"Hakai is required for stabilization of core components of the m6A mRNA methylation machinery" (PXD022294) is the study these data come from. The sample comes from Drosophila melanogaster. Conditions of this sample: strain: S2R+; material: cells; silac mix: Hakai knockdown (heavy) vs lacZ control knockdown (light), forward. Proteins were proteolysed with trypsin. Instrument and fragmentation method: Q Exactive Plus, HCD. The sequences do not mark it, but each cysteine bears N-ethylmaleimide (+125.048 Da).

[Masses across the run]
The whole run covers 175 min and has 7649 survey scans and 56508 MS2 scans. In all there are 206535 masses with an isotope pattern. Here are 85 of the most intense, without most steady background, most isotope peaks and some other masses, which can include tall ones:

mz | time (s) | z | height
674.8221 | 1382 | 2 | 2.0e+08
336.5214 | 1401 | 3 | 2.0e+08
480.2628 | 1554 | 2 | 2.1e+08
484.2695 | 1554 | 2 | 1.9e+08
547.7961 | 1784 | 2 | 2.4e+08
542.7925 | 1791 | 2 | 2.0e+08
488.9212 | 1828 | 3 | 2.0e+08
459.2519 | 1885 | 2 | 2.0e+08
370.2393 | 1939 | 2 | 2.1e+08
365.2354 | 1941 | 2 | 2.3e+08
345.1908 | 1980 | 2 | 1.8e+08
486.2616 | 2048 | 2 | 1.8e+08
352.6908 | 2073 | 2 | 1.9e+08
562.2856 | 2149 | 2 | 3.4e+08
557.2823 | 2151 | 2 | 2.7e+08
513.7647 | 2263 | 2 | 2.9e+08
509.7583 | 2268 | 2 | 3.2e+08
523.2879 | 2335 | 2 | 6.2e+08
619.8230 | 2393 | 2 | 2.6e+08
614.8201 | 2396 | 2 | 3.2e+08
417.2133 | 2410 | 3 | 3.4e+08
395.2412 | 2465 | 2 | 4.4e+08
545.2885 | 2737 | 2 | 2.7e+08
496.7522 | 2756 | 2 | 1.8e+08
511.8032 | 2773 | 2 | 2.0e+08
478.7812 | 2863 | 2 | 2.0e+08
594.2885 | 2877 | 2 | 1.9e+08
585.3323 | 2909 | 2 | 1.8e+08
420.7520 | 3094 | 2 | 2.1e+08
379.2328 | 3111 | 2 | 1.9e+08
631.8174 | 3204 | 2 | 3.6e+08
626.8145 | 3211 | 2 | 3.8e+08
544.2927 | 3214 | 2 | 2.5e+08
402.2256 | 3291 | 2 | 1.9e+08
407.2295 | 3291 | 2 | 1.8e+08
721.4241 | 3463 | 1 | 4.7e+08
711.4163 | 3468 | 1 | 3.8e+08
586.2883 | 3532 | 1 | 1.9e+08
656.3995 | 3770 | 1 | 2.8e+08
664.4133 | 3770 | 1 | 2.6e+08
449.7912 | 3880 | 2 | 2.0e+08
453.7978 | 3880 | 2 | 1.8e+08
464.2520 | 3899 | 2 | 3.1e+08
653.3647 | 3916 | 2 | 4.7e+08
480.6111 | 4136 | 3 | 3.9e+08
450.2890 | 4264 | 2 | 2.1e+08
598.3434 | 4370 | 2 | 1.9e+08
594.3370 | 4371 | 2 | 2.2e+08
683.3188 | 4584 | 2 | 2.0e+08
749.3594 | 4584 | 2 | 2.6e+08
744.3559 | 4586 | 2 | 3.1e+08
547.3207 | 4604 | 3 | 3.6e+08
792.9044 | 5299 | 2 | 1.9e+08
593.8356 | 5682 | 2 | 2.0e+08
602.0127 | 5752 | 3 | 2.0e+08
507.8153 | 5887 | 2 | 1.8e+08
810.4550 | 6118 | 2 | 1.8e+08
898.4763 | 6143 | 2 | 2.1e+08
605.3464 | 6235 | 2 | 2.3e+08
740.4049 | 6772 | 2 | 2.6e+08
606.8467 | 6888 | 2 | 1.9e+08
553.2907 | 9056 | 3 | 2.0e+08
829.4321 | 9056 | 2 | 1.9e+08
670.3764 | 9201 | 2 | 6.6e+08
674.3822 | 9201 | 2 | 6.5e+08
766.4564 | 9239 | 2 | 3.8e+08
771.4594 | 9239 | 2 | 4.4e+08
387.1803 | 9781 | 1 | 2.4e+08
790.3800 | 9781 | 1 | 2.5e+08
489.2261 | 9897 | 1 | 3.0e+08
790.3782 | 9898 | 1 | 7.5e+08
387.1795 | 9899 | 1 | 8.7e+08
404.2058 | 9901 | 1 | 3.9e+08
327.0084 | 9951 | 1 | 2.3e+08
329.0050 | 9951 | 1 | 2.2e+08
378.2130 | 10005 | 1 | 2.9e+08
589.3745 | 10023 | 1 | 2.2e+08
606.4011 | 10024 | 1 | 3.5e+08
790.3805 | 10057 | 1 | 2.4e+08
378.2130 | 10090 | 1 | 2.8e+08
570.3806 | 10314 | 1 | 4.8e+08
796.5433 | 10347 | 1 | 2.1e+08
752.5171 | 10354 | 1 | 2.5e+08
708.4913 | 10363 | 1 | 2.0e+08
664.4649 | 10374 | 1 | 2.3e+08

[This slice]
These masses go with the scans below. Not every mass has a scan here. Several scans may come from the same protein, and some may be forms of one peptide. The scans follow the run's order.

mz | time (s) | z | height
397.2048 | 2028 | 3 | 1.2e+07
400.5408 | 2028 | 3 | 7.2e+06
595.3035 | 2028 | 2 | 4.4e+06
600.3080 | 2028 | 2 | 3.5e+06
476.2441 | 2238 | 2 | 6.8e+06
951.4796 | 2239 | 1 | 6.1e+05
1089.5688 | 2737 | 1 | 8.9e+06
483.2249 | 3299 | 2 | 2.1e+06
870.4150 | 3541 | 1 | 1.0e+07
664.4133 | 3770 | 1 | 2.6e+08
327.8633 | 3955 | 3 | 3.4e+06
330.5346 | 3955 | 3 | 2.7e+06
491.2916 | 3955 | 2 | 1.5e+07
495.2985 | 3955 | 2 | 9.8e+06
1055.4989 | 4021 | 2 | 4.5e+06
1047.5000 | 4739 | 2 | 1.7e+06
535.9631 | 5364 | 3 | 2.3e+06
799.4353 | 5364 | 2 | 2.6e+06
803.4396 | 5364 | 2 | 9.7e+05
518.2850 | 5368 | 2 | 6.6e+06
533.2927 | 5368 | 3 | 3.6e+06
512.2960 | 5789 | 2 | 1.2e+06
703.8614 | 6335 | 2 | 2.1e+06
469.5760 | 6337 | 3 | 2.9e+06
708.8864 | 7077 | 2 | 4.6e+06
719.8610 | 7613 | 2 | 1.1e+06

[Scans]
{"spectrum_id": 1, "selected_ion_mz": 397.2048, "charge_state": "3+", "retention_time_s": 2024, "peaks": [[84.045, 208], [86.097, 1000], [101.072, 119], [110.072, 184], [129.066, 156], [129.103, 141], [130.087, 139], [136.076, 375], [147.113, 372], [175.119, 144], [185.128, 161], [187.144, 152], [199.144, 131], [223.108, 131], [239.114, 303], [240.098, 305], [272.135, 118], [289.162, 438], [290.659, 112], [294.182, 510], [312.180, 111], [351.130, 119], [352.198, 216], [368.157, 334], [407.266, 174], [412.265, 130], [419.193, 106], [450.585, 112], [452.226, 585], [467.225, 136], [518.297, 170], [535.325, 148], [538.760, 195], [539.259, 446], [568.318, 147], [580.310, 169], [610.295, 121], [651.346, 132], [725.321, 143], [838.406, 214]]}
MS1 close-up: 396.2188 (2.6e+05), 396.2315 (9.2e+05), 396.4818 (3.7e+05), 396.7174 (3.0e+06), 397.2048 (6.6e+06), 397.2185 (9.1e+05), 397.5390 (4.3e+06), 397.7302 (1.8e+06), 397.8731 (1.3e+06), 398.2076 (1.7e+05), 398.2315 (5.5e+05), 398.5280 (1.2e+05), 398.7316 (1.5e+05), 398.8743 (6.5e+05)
Marked peaks: y1 175.119, y2 289.162, y3 452.226, y4 539.259, y5 610.295, y6 725.321, y7 838.406, y9++ 538.760, b3 352.198, b5 580.310, b5++ 290.659, b6 651.346, y2-NH3 272.135, a2 187.144, int TH 239.114, int THLD 467.225, immonium L/I 86.097, immonium H 110.072, immonium Y 136.076
Possible peptides:
- LTHLDASYNR 0.99
From: RE07536p (CG7800, Q5U162)

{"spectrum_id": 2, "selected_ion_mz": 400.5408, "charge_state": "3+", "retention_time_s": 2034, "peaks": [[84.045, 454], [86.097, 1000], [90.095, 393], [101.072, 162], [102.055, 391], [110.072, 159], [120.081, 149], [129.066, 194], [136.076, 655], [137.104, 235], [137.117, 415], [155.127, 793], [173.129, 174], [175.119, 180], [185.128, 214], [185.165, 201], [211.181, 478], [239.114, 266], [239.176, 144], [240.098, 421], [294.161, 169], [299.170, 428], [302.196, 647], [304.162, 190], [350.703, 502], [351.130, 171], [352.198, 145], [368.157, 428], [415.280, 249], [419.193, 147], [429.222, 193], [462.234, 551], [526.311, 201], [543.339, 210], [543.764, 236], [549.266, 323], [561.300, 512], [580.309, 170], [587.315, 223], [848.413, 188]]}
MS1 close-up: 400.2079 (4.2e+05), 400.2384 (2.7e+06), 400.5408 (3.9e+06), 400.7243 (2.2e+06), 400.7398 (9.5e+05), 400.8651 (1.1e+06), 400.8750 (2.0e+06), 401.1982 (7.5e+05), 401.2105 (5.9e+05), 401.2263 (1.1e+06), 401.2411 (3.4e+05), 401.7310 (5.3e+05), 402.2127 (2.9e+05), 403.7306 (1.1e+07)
Relative to scan 1, this peptide measures about 10.01 Da heavier. Shared peaks include that scan's b3 and b5. Moved by the same mass: scan 1's y1 to 185.128, y2 to 299.170, y3 to 462.234, y4 to 549.266, y7 to 848.413.
Marked peaks: y1 185.128, y2 299.170, y3 462.234, y4 549.266, y7 848.413, y9++ 543.764, b3 352.198, b5 580.309, immonium L/I 86.097, immonium H 110.072, immonium Y 136.076
Possible peptides:
- LTHLDASYNR[+10.0083] 0.99
From: RE07536p (CG7800, Q5U162)

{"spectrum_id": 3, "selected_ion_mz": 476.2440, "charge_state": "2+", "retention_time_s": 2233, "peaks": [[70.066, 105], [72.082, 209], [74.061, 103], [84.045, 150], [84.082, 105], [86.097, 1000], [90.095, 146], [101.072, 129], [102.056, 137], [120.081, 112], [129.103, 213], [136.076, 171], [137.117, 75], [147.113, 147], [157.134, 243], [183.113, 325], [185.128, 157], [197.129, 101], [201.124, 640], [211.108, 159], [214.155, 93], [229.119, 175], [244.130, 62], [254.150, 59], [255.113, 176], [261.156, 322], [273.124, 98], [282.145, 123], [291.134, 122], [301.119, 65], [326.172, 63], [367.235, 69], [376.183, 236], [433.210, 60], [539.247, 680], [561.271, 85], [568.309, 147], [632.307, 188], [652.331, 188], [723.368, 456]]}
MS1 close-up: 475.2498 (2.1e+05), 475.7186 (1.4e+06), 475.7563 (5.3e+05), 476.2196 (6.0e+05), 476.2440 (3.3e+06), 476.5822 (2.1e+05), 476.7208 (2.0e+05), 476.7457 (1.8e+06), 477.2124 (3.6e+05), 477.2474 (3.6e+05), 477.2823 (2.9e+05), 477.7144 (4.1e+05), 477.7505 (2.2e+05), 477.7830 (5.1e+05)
Marked peaks: y1 147.113, y2 261.156, y3 376.183, y4 539.247, y5 652.331, y6 723.368, b2 229.119, y1-H2O 129.103, y2-NH3 244.130, b2-H2O 211.108, b3-H2O 282.145, a1 102.056, a2 201.124, int AL-CO 157.134, int AL 185.128, immonium V 72.082, immonium E-H2O 84.045, immonium K-NH3 84.082, immonium L/I 86.097, immonium Y 136.076
Possible peptides:
- EVALYDNK 0.99
From: RE07536p (CG7800, Q5U162)

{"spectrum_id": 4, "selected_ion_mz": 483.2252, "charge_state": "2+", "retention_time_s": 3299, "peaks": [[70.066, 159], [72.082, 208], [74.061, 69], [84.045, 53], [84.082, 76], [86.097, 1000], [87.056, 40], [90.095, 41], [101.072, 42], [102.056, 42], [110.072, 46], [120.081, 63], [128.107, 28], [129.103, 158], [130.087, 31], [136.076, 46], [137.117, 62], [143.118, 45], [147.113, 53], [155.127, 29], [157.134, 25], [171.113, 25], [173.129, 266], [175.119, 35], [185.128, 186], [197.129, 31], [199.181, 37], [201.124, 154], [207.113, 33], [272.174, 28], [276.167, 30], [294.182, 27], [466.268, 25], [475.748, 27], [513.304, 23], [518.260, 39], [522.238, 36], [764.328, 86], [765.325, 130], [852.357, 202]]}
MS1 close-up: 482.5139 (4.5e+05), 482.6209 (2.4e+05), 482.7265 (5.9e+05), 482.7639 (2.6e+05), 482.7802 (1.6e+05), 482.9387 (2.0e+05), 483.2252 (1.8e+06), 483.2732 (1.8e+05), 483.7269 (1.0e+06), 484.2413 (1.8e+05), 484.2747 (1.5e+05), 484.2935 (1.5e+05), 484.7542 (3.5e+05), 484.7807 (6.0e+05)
Marked peaks: y1 147.113, y2 294.182, y3 522.238, y5 765.325, y6 852.357, b2 201.124, y1-H2O 129.103, y1-NH3 130.087, a2 173.129, immonium E-H2O 84.045, immonium K-NH3 84.082, immonium L/I 86.097, immonium N 87.056, immonium E 102.056, immonium F 120.081
Possible peptides:
- LSNECFK 0.95
From: RE07536p (CG7800, Q5U162)

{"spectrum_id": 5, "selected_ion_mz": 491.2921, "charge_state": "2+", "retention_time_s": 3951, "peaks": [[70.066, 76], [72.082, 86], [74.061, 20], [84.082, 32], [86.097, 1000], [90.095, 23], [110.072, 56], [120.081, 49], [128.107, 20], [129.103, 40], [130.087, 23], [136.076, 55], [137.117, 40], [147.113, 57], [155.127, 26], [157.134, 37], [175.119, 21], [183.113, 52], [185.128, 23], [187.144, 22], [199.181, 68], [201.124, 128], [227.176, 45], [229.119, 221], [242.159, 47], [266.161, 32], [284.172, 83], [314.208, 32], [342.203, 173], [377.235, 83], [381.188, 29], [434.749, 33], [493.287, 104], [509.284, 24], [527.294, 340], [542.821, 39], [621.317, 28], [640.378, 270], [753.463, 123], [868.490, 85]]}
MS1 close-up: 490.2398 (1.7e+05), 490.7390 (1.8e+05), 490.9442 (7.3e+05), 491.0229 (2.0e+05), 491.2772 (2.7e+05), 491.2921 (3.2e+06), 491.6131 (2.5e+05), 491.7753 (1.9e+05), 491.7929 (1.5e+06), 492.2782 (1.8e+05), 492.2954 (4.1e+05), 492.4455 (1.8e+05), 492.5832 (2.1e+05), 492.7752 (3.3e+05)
Marked peaks: y1 147.113, y2 284.172, y5 527.294, y6 640.378, y7 753.463, y7++ 377.235, y8 868.490, y8++ 434.749, b2 229.119, b3 342.203, y1-H2O 129.103, y1-NH3 130.087, y2-H2O 266.161, y5-H2O 509.284, a2 201.124, a3 314.208, int IL-CO 199.181, int IL 227.176, int GSVH 381.188, immonium V 72.082, immonium K-NH3 84.082, immonium L/I 86.097, immonium H 110.072
Possible peptides:
- LDILGSVHK 0.99
From: RE07536p (CG7800, Q5U162)

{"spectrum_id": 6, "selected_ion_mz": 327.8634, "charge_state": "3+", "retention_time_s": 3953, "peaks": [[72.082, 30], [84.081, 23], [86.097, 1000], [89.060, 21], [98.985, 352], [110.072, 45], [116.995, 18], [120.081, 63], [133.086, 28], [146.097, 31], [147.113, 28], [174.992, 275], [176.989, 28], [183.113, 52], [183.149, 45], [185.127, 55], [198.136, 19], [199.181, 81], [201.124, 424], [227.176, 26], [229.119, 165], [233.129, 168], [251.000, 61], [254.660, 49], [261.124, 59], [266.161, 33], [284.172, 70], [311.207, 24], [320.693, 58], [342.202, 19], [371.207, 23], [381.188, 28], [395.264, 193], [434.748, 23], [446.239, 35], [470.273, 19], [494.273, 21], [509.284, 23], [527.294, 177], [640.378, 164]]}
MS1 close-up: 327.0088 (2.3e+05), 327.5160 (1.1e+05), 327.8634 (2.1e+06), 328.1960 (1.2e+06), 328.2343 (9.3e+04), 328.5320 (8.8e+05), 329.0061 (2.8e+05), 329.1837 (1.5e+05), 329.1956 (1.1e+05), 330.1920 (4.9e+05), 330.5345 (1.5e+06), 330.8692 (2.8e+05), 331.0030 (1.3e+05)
The same neutral mass as scan 5, at another charge and at about the same time. Recurring here: that scan's b2, b3, y1, y2, y5, y6 and y8++.
Marked peaks: y1 147.113, y2 284.172, y4 470.273, y5 527.294, y6 640.378, y6++ 320.693, y8++ 434.748, b2 229.119, b3 342.202, y2-H2O 266.161, y5-H2O 509.284, a2 201.124, int IL-CO 199.181, int IL 227.176, int GSVH 381.188, immonium V 72.082, immonium K-NH3 84.081, immonium L/I 86.097, immonium H 110.072
Possible peptides:
- LDILGSVHK 0.99
From: RE07536p (CG7800, Q5U162)

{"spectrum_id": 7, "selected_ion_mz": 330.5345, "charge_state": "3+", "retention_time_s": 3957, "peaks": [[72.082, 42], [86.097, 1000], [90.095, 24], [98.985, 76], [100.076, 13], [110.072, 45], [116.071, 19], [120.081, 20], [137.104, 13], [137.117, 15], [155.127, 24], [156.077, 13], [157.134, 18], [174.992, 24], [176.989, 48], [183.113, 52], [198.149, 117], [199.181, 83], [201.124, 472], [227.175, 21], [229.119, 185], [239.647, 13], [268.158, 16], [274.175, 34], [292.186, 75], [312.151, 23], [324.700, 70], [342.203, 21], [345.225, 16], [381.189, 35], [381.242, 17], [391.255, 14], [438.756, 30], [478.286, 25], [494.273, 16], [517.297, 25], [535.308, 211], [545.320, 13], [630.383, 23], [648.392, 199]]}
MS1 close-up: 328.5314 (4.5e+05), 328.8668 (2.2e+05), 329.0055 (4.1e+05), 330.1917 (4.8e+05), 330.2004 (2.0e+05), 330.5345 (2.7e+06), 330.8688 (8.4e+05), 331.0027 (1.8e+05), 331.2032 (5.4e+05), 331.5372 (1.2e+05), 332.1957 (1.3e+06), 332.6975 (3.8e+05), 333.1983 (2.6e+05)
Against scan 5, the neutral mass is about 8.01 Da heavier. The peaks in common include that scan's b2 and b3. Moved by the same mass, divided by the ion's charge: that scan's y1 to 155.127, y2 to 292.186, y5 to 535.308, y6 to 648.392, y7++ to 381.242.
Marked peaks: y1 155.127, y2 292.186, y3 391.255, y4 478.286, y4++ 239.647, y5 535.308, y5++ 268.158, y6 648.392, y6++ 324.700, y7++ 381.242, y8++ 438.756, b2 229.119, b3 342.203, y1-H2O 137.117, y2-H2O 274.175, y5-H2O 517.297, y6-H2O 630.383, a2 201.124, int IL-CO 199.181, int IL 227.175, int GSVH 381.189, immonium V 72.082, immonium L/I 86.097, immonium H 110.072
Possible peptides:
- LDILGSVHK[+8.0142] 0.99
From: RE07536p (CG7800, Q5U162)

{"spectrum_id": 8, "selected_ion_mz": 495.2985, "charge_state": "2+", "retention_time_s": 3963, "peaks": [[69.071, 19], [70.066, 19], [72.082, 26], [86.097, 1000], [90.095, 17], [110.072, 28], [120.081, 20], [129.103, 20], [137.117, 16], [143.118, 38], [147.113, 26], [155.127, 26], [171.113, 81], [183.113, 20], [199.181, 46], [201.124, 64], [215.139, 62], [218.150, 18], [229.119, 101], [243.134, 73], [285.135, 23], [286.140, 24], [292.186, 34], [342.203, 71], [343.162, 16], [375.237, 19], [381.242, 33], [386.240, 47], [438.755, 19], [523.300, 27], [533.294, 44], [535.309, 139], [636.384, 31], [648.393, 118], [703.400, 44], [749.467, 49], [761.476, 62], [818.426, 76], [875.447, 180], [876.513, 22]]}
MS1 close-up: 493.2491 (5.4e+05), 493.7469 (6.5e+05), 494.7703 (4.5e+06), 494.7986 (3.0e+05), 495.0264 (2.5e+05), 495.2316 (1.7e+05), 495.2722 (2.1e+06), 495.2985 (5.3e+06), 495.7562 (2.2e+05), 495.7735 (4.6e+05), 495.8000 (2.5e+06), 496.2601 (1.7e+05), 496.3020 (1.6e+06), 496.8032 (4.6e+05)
Same neutral mass as scan 7, in a different charge state and at about the same time. The peaks in common include scan 7's b2, b3, y1, y2, y5, y6, y7++ and y8++.
Marked peaks: y1 155.127, y2 292.186, y5 535.309, y6 648.393, y7 761.476, y7++ 381.242, y8++ 438.755, b2 229.119, b3 342.203, y1-H2O 137.117, a2 201.124, int LG-CO 143.118, int LG 171.113, immonium V 72.082, immonium L/I 86.097, immonium H 110.072
Possible peptides:
- LDILGSVHK[+8.0142] 0.99
From: RE07536p (CG7800, Q5U162)

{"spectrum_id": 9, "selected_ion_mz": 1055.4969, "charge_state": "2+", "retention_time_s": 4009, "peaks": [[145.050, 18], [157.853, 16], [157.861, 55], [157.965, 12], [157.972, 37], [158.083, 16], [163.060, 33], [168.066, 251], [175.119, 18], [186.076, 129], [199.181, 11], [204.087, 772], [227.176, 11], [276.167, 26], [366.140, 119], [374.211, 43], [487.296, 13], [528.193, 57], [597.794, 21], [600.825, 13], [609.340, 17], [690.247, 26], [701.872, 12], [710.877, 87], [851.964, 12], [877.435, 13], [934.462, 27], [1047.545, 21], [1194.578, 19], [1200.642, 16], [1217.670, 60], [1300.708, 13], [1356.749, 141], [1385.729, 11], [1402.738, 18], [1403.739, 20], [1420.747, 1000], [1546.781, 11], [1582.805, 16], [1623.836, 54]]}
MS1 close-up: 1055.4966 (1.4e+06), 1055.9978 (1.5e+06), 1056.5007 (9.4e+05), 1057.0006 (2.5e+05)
Marked peaks: y1 175.119, y2 276.167, b2 227.176, b3 374.211, b4 487.296, a2 199.181, oxonium HexNAc-2H2O 168.066, oxonium HexNAc-H2O 186.076, oxonium HexNAc 204.087, oxonium HexHexNAc 366.140, oxonium Hex2HexNAc 528.193, Y0++ 609.340, Y1++ 710.877, Y0 1217.670, Y1 1420.747, Y2 1623.836
Possible peptides:
- ILM[+15.9949]LGGNN[+892.3172]ITR 0.90
From: RE07536p (CG7800, Q5U162)

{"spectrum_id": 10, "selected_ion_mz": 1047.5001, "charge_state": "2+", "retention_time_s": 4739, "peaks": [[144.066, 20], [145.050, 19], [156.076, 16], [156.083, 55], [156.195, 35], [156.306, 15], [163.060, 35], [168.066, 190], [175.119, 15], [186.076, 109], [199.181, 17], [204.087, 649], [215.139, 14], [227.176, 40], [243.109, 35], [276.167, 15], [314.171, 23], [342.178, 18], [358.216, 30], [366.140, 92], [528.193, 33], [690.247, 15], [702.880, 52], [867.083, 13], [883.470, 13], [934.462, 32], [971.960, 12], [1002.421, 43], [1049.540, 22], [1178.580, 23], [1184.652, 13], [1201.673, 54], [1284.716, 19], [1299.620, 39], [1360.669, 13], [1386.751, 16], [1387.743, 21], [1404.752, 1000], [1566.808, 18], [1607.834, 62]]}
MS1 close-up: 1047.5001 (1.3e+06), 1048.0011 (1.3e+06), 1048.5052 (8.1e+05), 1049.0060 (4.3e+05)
Marked peaks: y1 175.119, y2 276.167, b2 227.176, b3 358.216, a2 199.181, oxonium HexNAc fragment 144.066, oxonium HexNAc-2H2O 168.066, oxonium HexNAc-H2O 186.076, oxonium HexNAc 204.087, oxonium HexHexNAc 366.140, oxonium Hex2HexNAc 528.193, Y1++ 702.880, Y0 1201.673, Y1 1404.752, Y2 1607.834, int IT 215.139, int NNI 342.178
Possible peptides:
- ILMLGGNN[+892.3172]ITR 0.90
From: RE07536p (CG7800, Q5U162)

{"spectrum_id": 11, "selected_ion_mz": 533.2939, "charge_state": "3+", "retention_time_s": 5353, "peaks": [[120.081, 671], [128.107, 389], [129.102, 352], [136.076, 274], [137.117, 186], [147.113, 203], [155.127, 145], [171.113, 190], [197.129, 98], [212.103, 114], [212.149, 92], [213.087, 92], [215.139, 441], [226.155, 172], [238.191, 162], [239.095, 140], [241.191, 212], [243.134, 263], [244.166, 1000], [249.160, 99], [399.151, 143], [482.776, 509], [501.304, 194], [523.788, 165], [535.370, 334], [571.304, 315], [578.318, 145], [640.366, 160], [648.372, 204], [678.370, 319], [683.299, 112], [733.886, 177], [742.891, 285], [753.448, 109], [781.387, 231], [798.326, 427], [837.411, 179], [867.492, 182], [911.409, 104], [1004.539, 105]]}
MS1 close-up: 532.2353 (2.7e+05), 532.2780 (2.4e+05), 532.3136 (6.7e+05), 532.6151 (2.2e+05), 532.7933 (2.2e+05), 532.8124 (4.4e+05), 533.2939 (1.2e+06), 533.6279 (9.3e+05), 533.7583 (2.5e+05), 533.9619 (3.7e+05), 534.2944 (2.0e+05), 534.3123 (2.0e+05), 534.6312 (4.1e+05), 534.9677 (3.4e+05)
Marked peaks: y1 147.113, y2 244.166, y5 501.304, y6 648.372, y9 1004.539, y10++ 571.304, y12++ 678.370, y13++ 742.891, b2 243.134, b7 837.411, y1-H2O 129.102, y2-H2O 226.155, y13-H2O++ 733.886, a2 215.139, int VP 197.129, immonium F 120.081
Possible peptides:
- IETLHENIFTGVPK 0.99
From: RE07536p (CG7800, Q5U162)

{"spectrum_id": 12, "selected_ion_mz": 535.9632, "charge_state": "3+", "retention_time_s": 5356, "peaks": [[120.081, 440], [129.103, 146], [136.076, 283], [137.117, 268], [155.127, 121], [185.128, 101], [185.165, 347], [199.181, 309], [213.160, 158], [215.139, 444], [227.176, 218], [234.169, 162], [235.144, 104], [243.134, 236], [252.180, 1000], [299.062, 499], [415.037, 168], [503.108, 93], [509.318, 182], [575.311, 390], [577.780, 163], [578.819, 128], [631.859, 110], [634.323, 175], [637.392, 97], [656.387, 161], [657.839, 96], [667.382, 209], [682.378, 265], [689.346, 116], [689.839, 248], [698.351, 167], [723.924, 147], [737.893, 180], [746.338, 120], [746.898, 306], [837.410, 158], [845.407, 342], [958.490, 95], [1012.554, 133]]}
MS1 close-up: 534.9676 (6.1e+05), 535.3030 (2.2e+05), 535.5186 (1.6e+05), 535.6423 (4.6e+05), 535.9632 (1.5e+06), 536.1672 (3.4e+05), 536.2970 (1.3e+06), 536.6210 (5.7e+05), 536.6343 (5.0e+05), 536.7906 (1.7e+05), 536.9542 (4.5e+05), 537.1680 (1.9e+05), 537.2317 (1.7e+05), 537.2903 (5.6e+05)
Against scan 11, this peptide measures about 8.01 Da heavier. Recurring here: scan 11's b2 and b7. Moved by the same mass, divided by the ion's charge: that scan's y2 to 252.180, y5 to 509.318, y6 to 656.387, y9 to 1012.554, y10++ to 575.311.
Marked peaks: y1 155.127, y2 252.180, y5 509.318, y6 656.387, y9 1012.554, y10++ 575.311, y11++ 631.859, y12++ 682.378, y13++ 746.898, b2 243.134, b7 837.410, y1-H2O 137.117, y2-H2O 234.169, y13-H2O++ 737.893, a2 215.139, immonium F 120.081
Possible peptides:
- IETLHENIFTGVPK[+8.0142] 0.99
From: RE07536p (CG7800, Q5U162)

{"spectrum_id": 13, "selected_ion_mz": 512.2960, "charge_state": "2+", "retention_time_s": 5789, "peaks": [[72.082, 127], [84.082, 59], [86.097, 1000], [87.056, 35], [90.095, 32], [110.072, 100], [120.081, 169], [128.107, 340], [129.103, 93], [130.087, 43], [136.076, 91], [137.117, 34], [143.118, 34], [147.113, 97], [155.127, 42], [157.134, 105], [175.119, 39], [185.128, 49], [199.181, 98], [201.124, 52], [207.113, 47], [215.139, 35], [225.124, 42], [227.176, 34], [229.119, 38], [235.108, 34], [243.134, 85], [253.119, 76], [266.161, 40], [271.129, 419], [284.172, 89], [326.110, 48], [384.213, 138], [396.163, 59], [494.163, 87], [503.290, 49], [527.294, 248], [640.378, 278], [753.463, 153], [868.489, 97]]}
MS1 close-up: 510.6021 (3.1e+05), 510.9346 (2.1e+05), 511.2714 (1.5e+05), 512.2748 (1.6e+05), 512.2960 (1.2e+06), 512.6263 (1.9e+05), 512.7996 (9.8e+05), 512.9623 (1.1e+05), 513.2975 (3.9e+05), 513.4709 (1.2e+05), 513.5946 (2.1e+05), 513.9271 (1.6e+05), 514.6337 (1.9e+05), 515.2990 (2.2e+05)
Compared with scan 5, this peptide measures about 42.01 Da heavier. Recurring here: scan 5's y1, y2, y5, y6, y7 and y8. Shifted by that mass: that scan's b2 to 271.129, b3 to 384.213.
Marked peaks: y1 147.113, y2 284.172, y5 527.294, y6 640.378, y7 753.463, y8 868.489, b2 271.129, b3 384.213, y1-H2O 129.103, y1-NH3 130.087, y2-H2O 266.161, b2-H2O 253.119, a1 128.107, a2 243.134, precursor-H2O++ 503.290, int IL-CO 199.181, int DI-CO 201.124, int IL 227.176, int DI 229.119, immonium V 72.082, immonium K-NH3 84.082, immonium L/I 86.097, immonium H 110.072
Possible peptides:
- [+42.0106]-LDILGSVHK 0.85
From: RE07536p (CG7800, Q5U162)

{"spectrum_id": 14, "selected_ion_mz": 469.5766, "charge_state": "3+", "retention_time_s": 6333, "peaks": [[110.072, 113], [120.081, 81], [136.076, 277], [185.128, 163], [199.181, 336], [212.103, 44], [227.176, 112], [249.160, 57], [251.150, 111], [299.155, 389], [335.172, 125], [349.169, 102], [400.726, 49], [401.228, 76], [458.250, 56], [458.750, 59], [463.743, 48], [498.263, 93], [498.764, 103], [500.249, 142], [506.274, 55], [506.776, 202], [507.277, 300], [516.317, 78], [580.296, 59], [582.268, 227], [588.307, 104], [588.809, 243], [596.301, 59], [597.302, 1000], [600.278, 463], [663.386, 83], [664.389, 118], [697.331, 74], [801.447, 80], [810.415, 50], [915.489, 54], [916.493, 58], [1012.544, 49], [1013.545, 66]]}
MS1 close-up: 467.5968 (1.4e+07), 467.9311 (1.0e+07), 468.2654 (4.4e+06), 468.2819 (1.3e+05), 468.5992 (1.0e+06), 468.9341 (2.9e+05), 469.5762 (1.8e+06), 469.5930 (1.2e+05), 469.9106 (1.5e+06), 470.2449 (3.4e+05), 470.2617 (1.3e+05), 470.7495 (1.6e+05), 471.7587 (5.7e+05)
Marked peaks: y1 185.128, y3 500.249, y4 597.302, y4++ 299.155, b2 251.150, b5 600.278, b6 697.331, b6++ 349.169, b7 810.415, b5-H2O 582.268, immonium H 110.072, immonium F 120.081
Possible peptides:
- LHFDSPIPWER[+10.0083] 0.99
From: RE07536p (CG7800, Q5U162)

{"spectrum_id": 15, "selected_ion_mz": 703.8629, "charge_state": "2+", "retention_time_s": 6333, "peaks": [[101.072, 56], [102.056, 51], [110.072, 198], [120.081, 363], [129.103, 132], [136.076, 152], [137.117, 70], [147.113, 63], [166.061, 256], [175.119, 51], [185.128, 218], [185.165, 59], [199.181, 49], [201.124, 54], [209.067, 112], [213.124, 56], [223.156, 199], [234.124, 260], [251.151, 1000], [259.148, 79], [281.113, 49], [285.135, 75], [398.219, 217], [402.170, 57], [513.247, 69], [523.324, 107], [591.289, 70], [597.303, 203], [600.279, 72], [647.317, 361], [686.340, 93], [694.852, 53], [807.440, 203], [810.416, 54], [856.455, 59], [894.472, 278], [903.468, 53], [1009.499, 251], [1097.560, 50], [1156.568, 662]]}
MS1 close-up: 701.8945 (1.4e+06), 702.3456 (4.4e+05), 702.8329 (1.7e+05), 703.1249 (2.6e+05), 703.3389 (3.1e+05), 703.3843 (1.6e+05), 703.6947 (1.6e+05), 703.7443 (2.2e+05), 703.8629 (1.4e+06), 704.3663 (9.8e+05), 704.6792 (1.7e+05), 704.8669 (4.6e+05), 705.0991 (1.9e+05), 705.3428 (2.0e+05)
The same neutral mass as scan 14, at another charge and at about the same time. Shared peaks include scan 14's b2, b5, b7, y1 and y4.
Marked peaks: y1 185.128, y4 597.303, y6 807.440, y7 894.472, y8 1009.499, y9 1156.568, y10++ 647.317, b2 251.151, b3 398.219, b4 513.247, b5 600.279, b7 810.416, a2 223.156, precursor-H2O++ 694.852, int HF 285.135, immonium E 102.056, immonium H 110.072, immonium F 120.081
Possible peptides:
- LHFDSPIPWER[+10.0083] 0.99
From: RE07536p (CG7800, Q5U162)

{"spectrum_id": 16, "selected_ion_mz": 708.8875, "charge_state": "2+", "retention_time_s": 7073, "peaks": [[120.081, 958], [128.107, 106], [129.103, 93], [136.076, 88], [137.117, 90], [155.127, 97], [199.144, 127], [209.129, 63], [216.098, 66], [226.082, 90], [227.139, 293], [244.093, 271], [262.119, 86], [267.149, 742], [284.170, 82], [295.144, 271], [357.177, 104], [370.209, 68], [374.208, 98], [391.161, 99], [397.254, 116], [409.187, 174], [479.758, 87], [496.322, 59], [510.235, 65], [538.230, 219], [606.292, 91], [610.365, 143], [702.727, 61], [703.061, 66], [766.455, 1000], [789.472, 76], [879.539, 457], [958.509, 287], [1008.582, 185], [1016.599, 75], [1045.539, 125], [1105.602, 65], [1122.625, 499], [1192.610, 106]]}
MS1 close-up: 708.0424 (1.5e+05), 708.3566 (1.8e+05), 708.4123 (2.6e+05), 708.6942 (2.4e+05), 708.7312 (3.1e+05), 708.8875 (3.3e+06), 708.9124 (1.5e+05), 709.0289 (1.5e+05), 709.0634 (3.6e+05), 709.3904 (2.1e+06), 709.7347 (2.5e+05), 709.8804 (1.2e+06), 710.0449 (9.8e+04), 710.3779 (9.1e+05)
Marked peaks: y1 155.127, y2 284.170, y3 397.254, y4 496.322, y5 610.365, y7 766.455, y8 879.539, y9 1008.582, y10 1122.625, b2 295.144, b3 409.187, b4 538.230, y1-H2O 137.117, y10-NH3 1105.602, a2 267.149, a4 510.235, int NE-CO 216.098, int NE-H2O 226.082, int NE 244.093, int FN 262.119, int NEI 357.177, int GVNV 370.209, int FNE 391.161, immonium F 120.081
Possible peptides:
- FFNEIGVNVLEK[+8.0142] 0.99
From: RE07536p (CG7800, Q5U162)

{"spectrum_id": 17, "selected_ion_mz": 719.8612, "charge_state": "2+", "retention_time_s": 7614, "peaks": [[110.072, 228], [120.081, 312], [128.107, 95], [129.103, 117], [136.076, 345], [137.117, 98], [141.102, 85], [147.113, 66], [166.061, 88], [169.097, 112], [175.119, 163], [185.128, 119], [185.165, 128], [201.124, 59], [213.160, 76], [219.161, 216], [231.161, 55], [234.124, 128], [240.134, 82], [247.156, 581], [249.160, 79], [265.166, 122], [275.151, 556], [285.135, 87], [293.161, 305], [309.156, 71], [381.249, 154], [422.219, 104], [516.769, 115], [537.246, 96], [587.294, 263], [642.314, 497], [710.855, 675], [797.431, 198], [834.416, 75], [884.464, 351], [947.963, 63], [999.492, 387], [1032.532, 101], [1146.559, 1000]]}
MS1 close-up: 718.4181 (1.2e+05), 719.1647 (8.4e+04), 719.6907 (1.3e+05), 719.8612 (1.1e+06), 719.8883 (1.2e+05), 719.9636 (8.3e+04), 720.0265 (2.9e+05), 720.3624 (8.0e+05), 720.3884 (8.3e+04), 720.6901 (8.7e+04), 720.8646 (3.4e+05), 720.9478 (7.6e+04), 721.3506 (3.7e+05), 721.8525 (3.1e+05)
Marked peaks: y1 175.119, y4 587.294, y6 797.431, y7 884.464, y8 999.492, y9 1146.559, y10++ 642.314, b2 293.161, b2-H2O 275.151, b3-H2O 422.219, b4-H2O 537.246, b7-H2O 834.416, a1 128.107, a2 265.166, precursor-H2O++ 710.855, int HF 285.135, immonium H 110.072, immonium F 120.081
Possible peptides:
- [+42.0106]-LHFDSPIPWER 0.80
From: RE07536p (CG7800, Q5U162), if the peptide is right

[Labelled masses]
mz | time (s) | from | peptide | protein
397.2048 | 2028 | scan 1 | LTHLDASYNR | RE07536p (Q5U162)
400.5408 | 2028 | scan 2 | LTHLDASYNR[+10.0083] | RE07536p (Q5U162)
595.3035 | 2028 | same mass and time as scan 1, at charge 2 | LTHLDASYNR | RE07536p (Q5U162)
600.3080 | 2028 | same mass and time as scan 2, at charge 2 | LTHLDASYNR[+10.0083] | RE07536p (Q5U162)
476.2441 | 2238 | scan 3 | EVALYDNK | RE07536p (Q5U162)
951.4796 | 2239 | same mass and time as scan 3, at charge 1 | EVALYDNK | RE07536p (Q5U162)
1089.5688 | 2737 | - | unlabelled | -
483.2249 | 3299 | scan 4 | LSNECFK | RE07536p (Q5U162)
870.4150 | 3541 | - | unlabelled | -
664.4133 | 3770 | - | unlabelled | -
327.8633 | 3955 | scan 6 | LDILGSVHK | RE07536p (Q5U162)
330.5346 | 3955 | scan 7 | LDILGSVHK[+8.0142] | RE07536p (Q5U162)
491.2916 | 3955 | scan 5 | LDILGSVHK | RE07536p (Q5U162)
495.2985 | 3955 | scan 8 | LDILGSVHK[+8.0142] | RE07536p (Q5U162)
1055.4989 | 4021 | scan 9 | ILM[+15.9949]LGGNN[+892.3172]ITR | RE07536p (Q5U162)
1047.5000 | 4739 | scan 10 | ILMLGGNN[+892.3172]ITR | RE07536p (Q5U162)
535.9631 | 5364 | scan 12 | IETLHENIFTGVPK[+8.0142] | RE07536p (Q5U162)
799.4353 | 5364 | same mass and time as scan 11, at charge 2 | IETLHENIFTGVPK | RE07536p (Q5U162)
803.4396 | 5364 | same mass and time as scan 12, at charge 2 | IETLHENIFTGVPK[+8.0142] | RE07536p (Q5U162)
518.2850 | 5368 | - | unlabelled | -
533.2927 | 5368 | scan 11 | IETLHENIFTGVPK | RE07536p (Q5U162)
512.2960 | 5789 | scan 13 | [+42.0106]-LDILGSVHK | RE07536p (Q5U162)
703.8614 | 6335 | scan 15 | LHFDSPIPWER[+10.0083] | RE07536p (Q5U162)
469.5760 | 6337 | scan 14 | LHFDSPIPWER[+10.0083] | RE07536p (Q5U162)
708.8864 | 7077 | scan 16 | FFNEIGVNVLEK[+8.0142] | RE07536p (Q5U162)
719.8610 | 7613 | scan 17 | [+42.0106]-LHFDSPIPWER (uncertain) | RE07536p (Q5U162), if the peptide is right

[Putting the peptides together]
- Scans 1, 2, 3, 4, 5, 6, 7, 8, 9, 10, 11, 12, 13, 14, 15 and 16: 8 peptides of RE07536p (CG7800, Q5U162). These scans cover residues 115-132, 171-184, 241-249, 336-356, 397-404 and 416-427 of its 533 residues. Scan 17 may belong here too.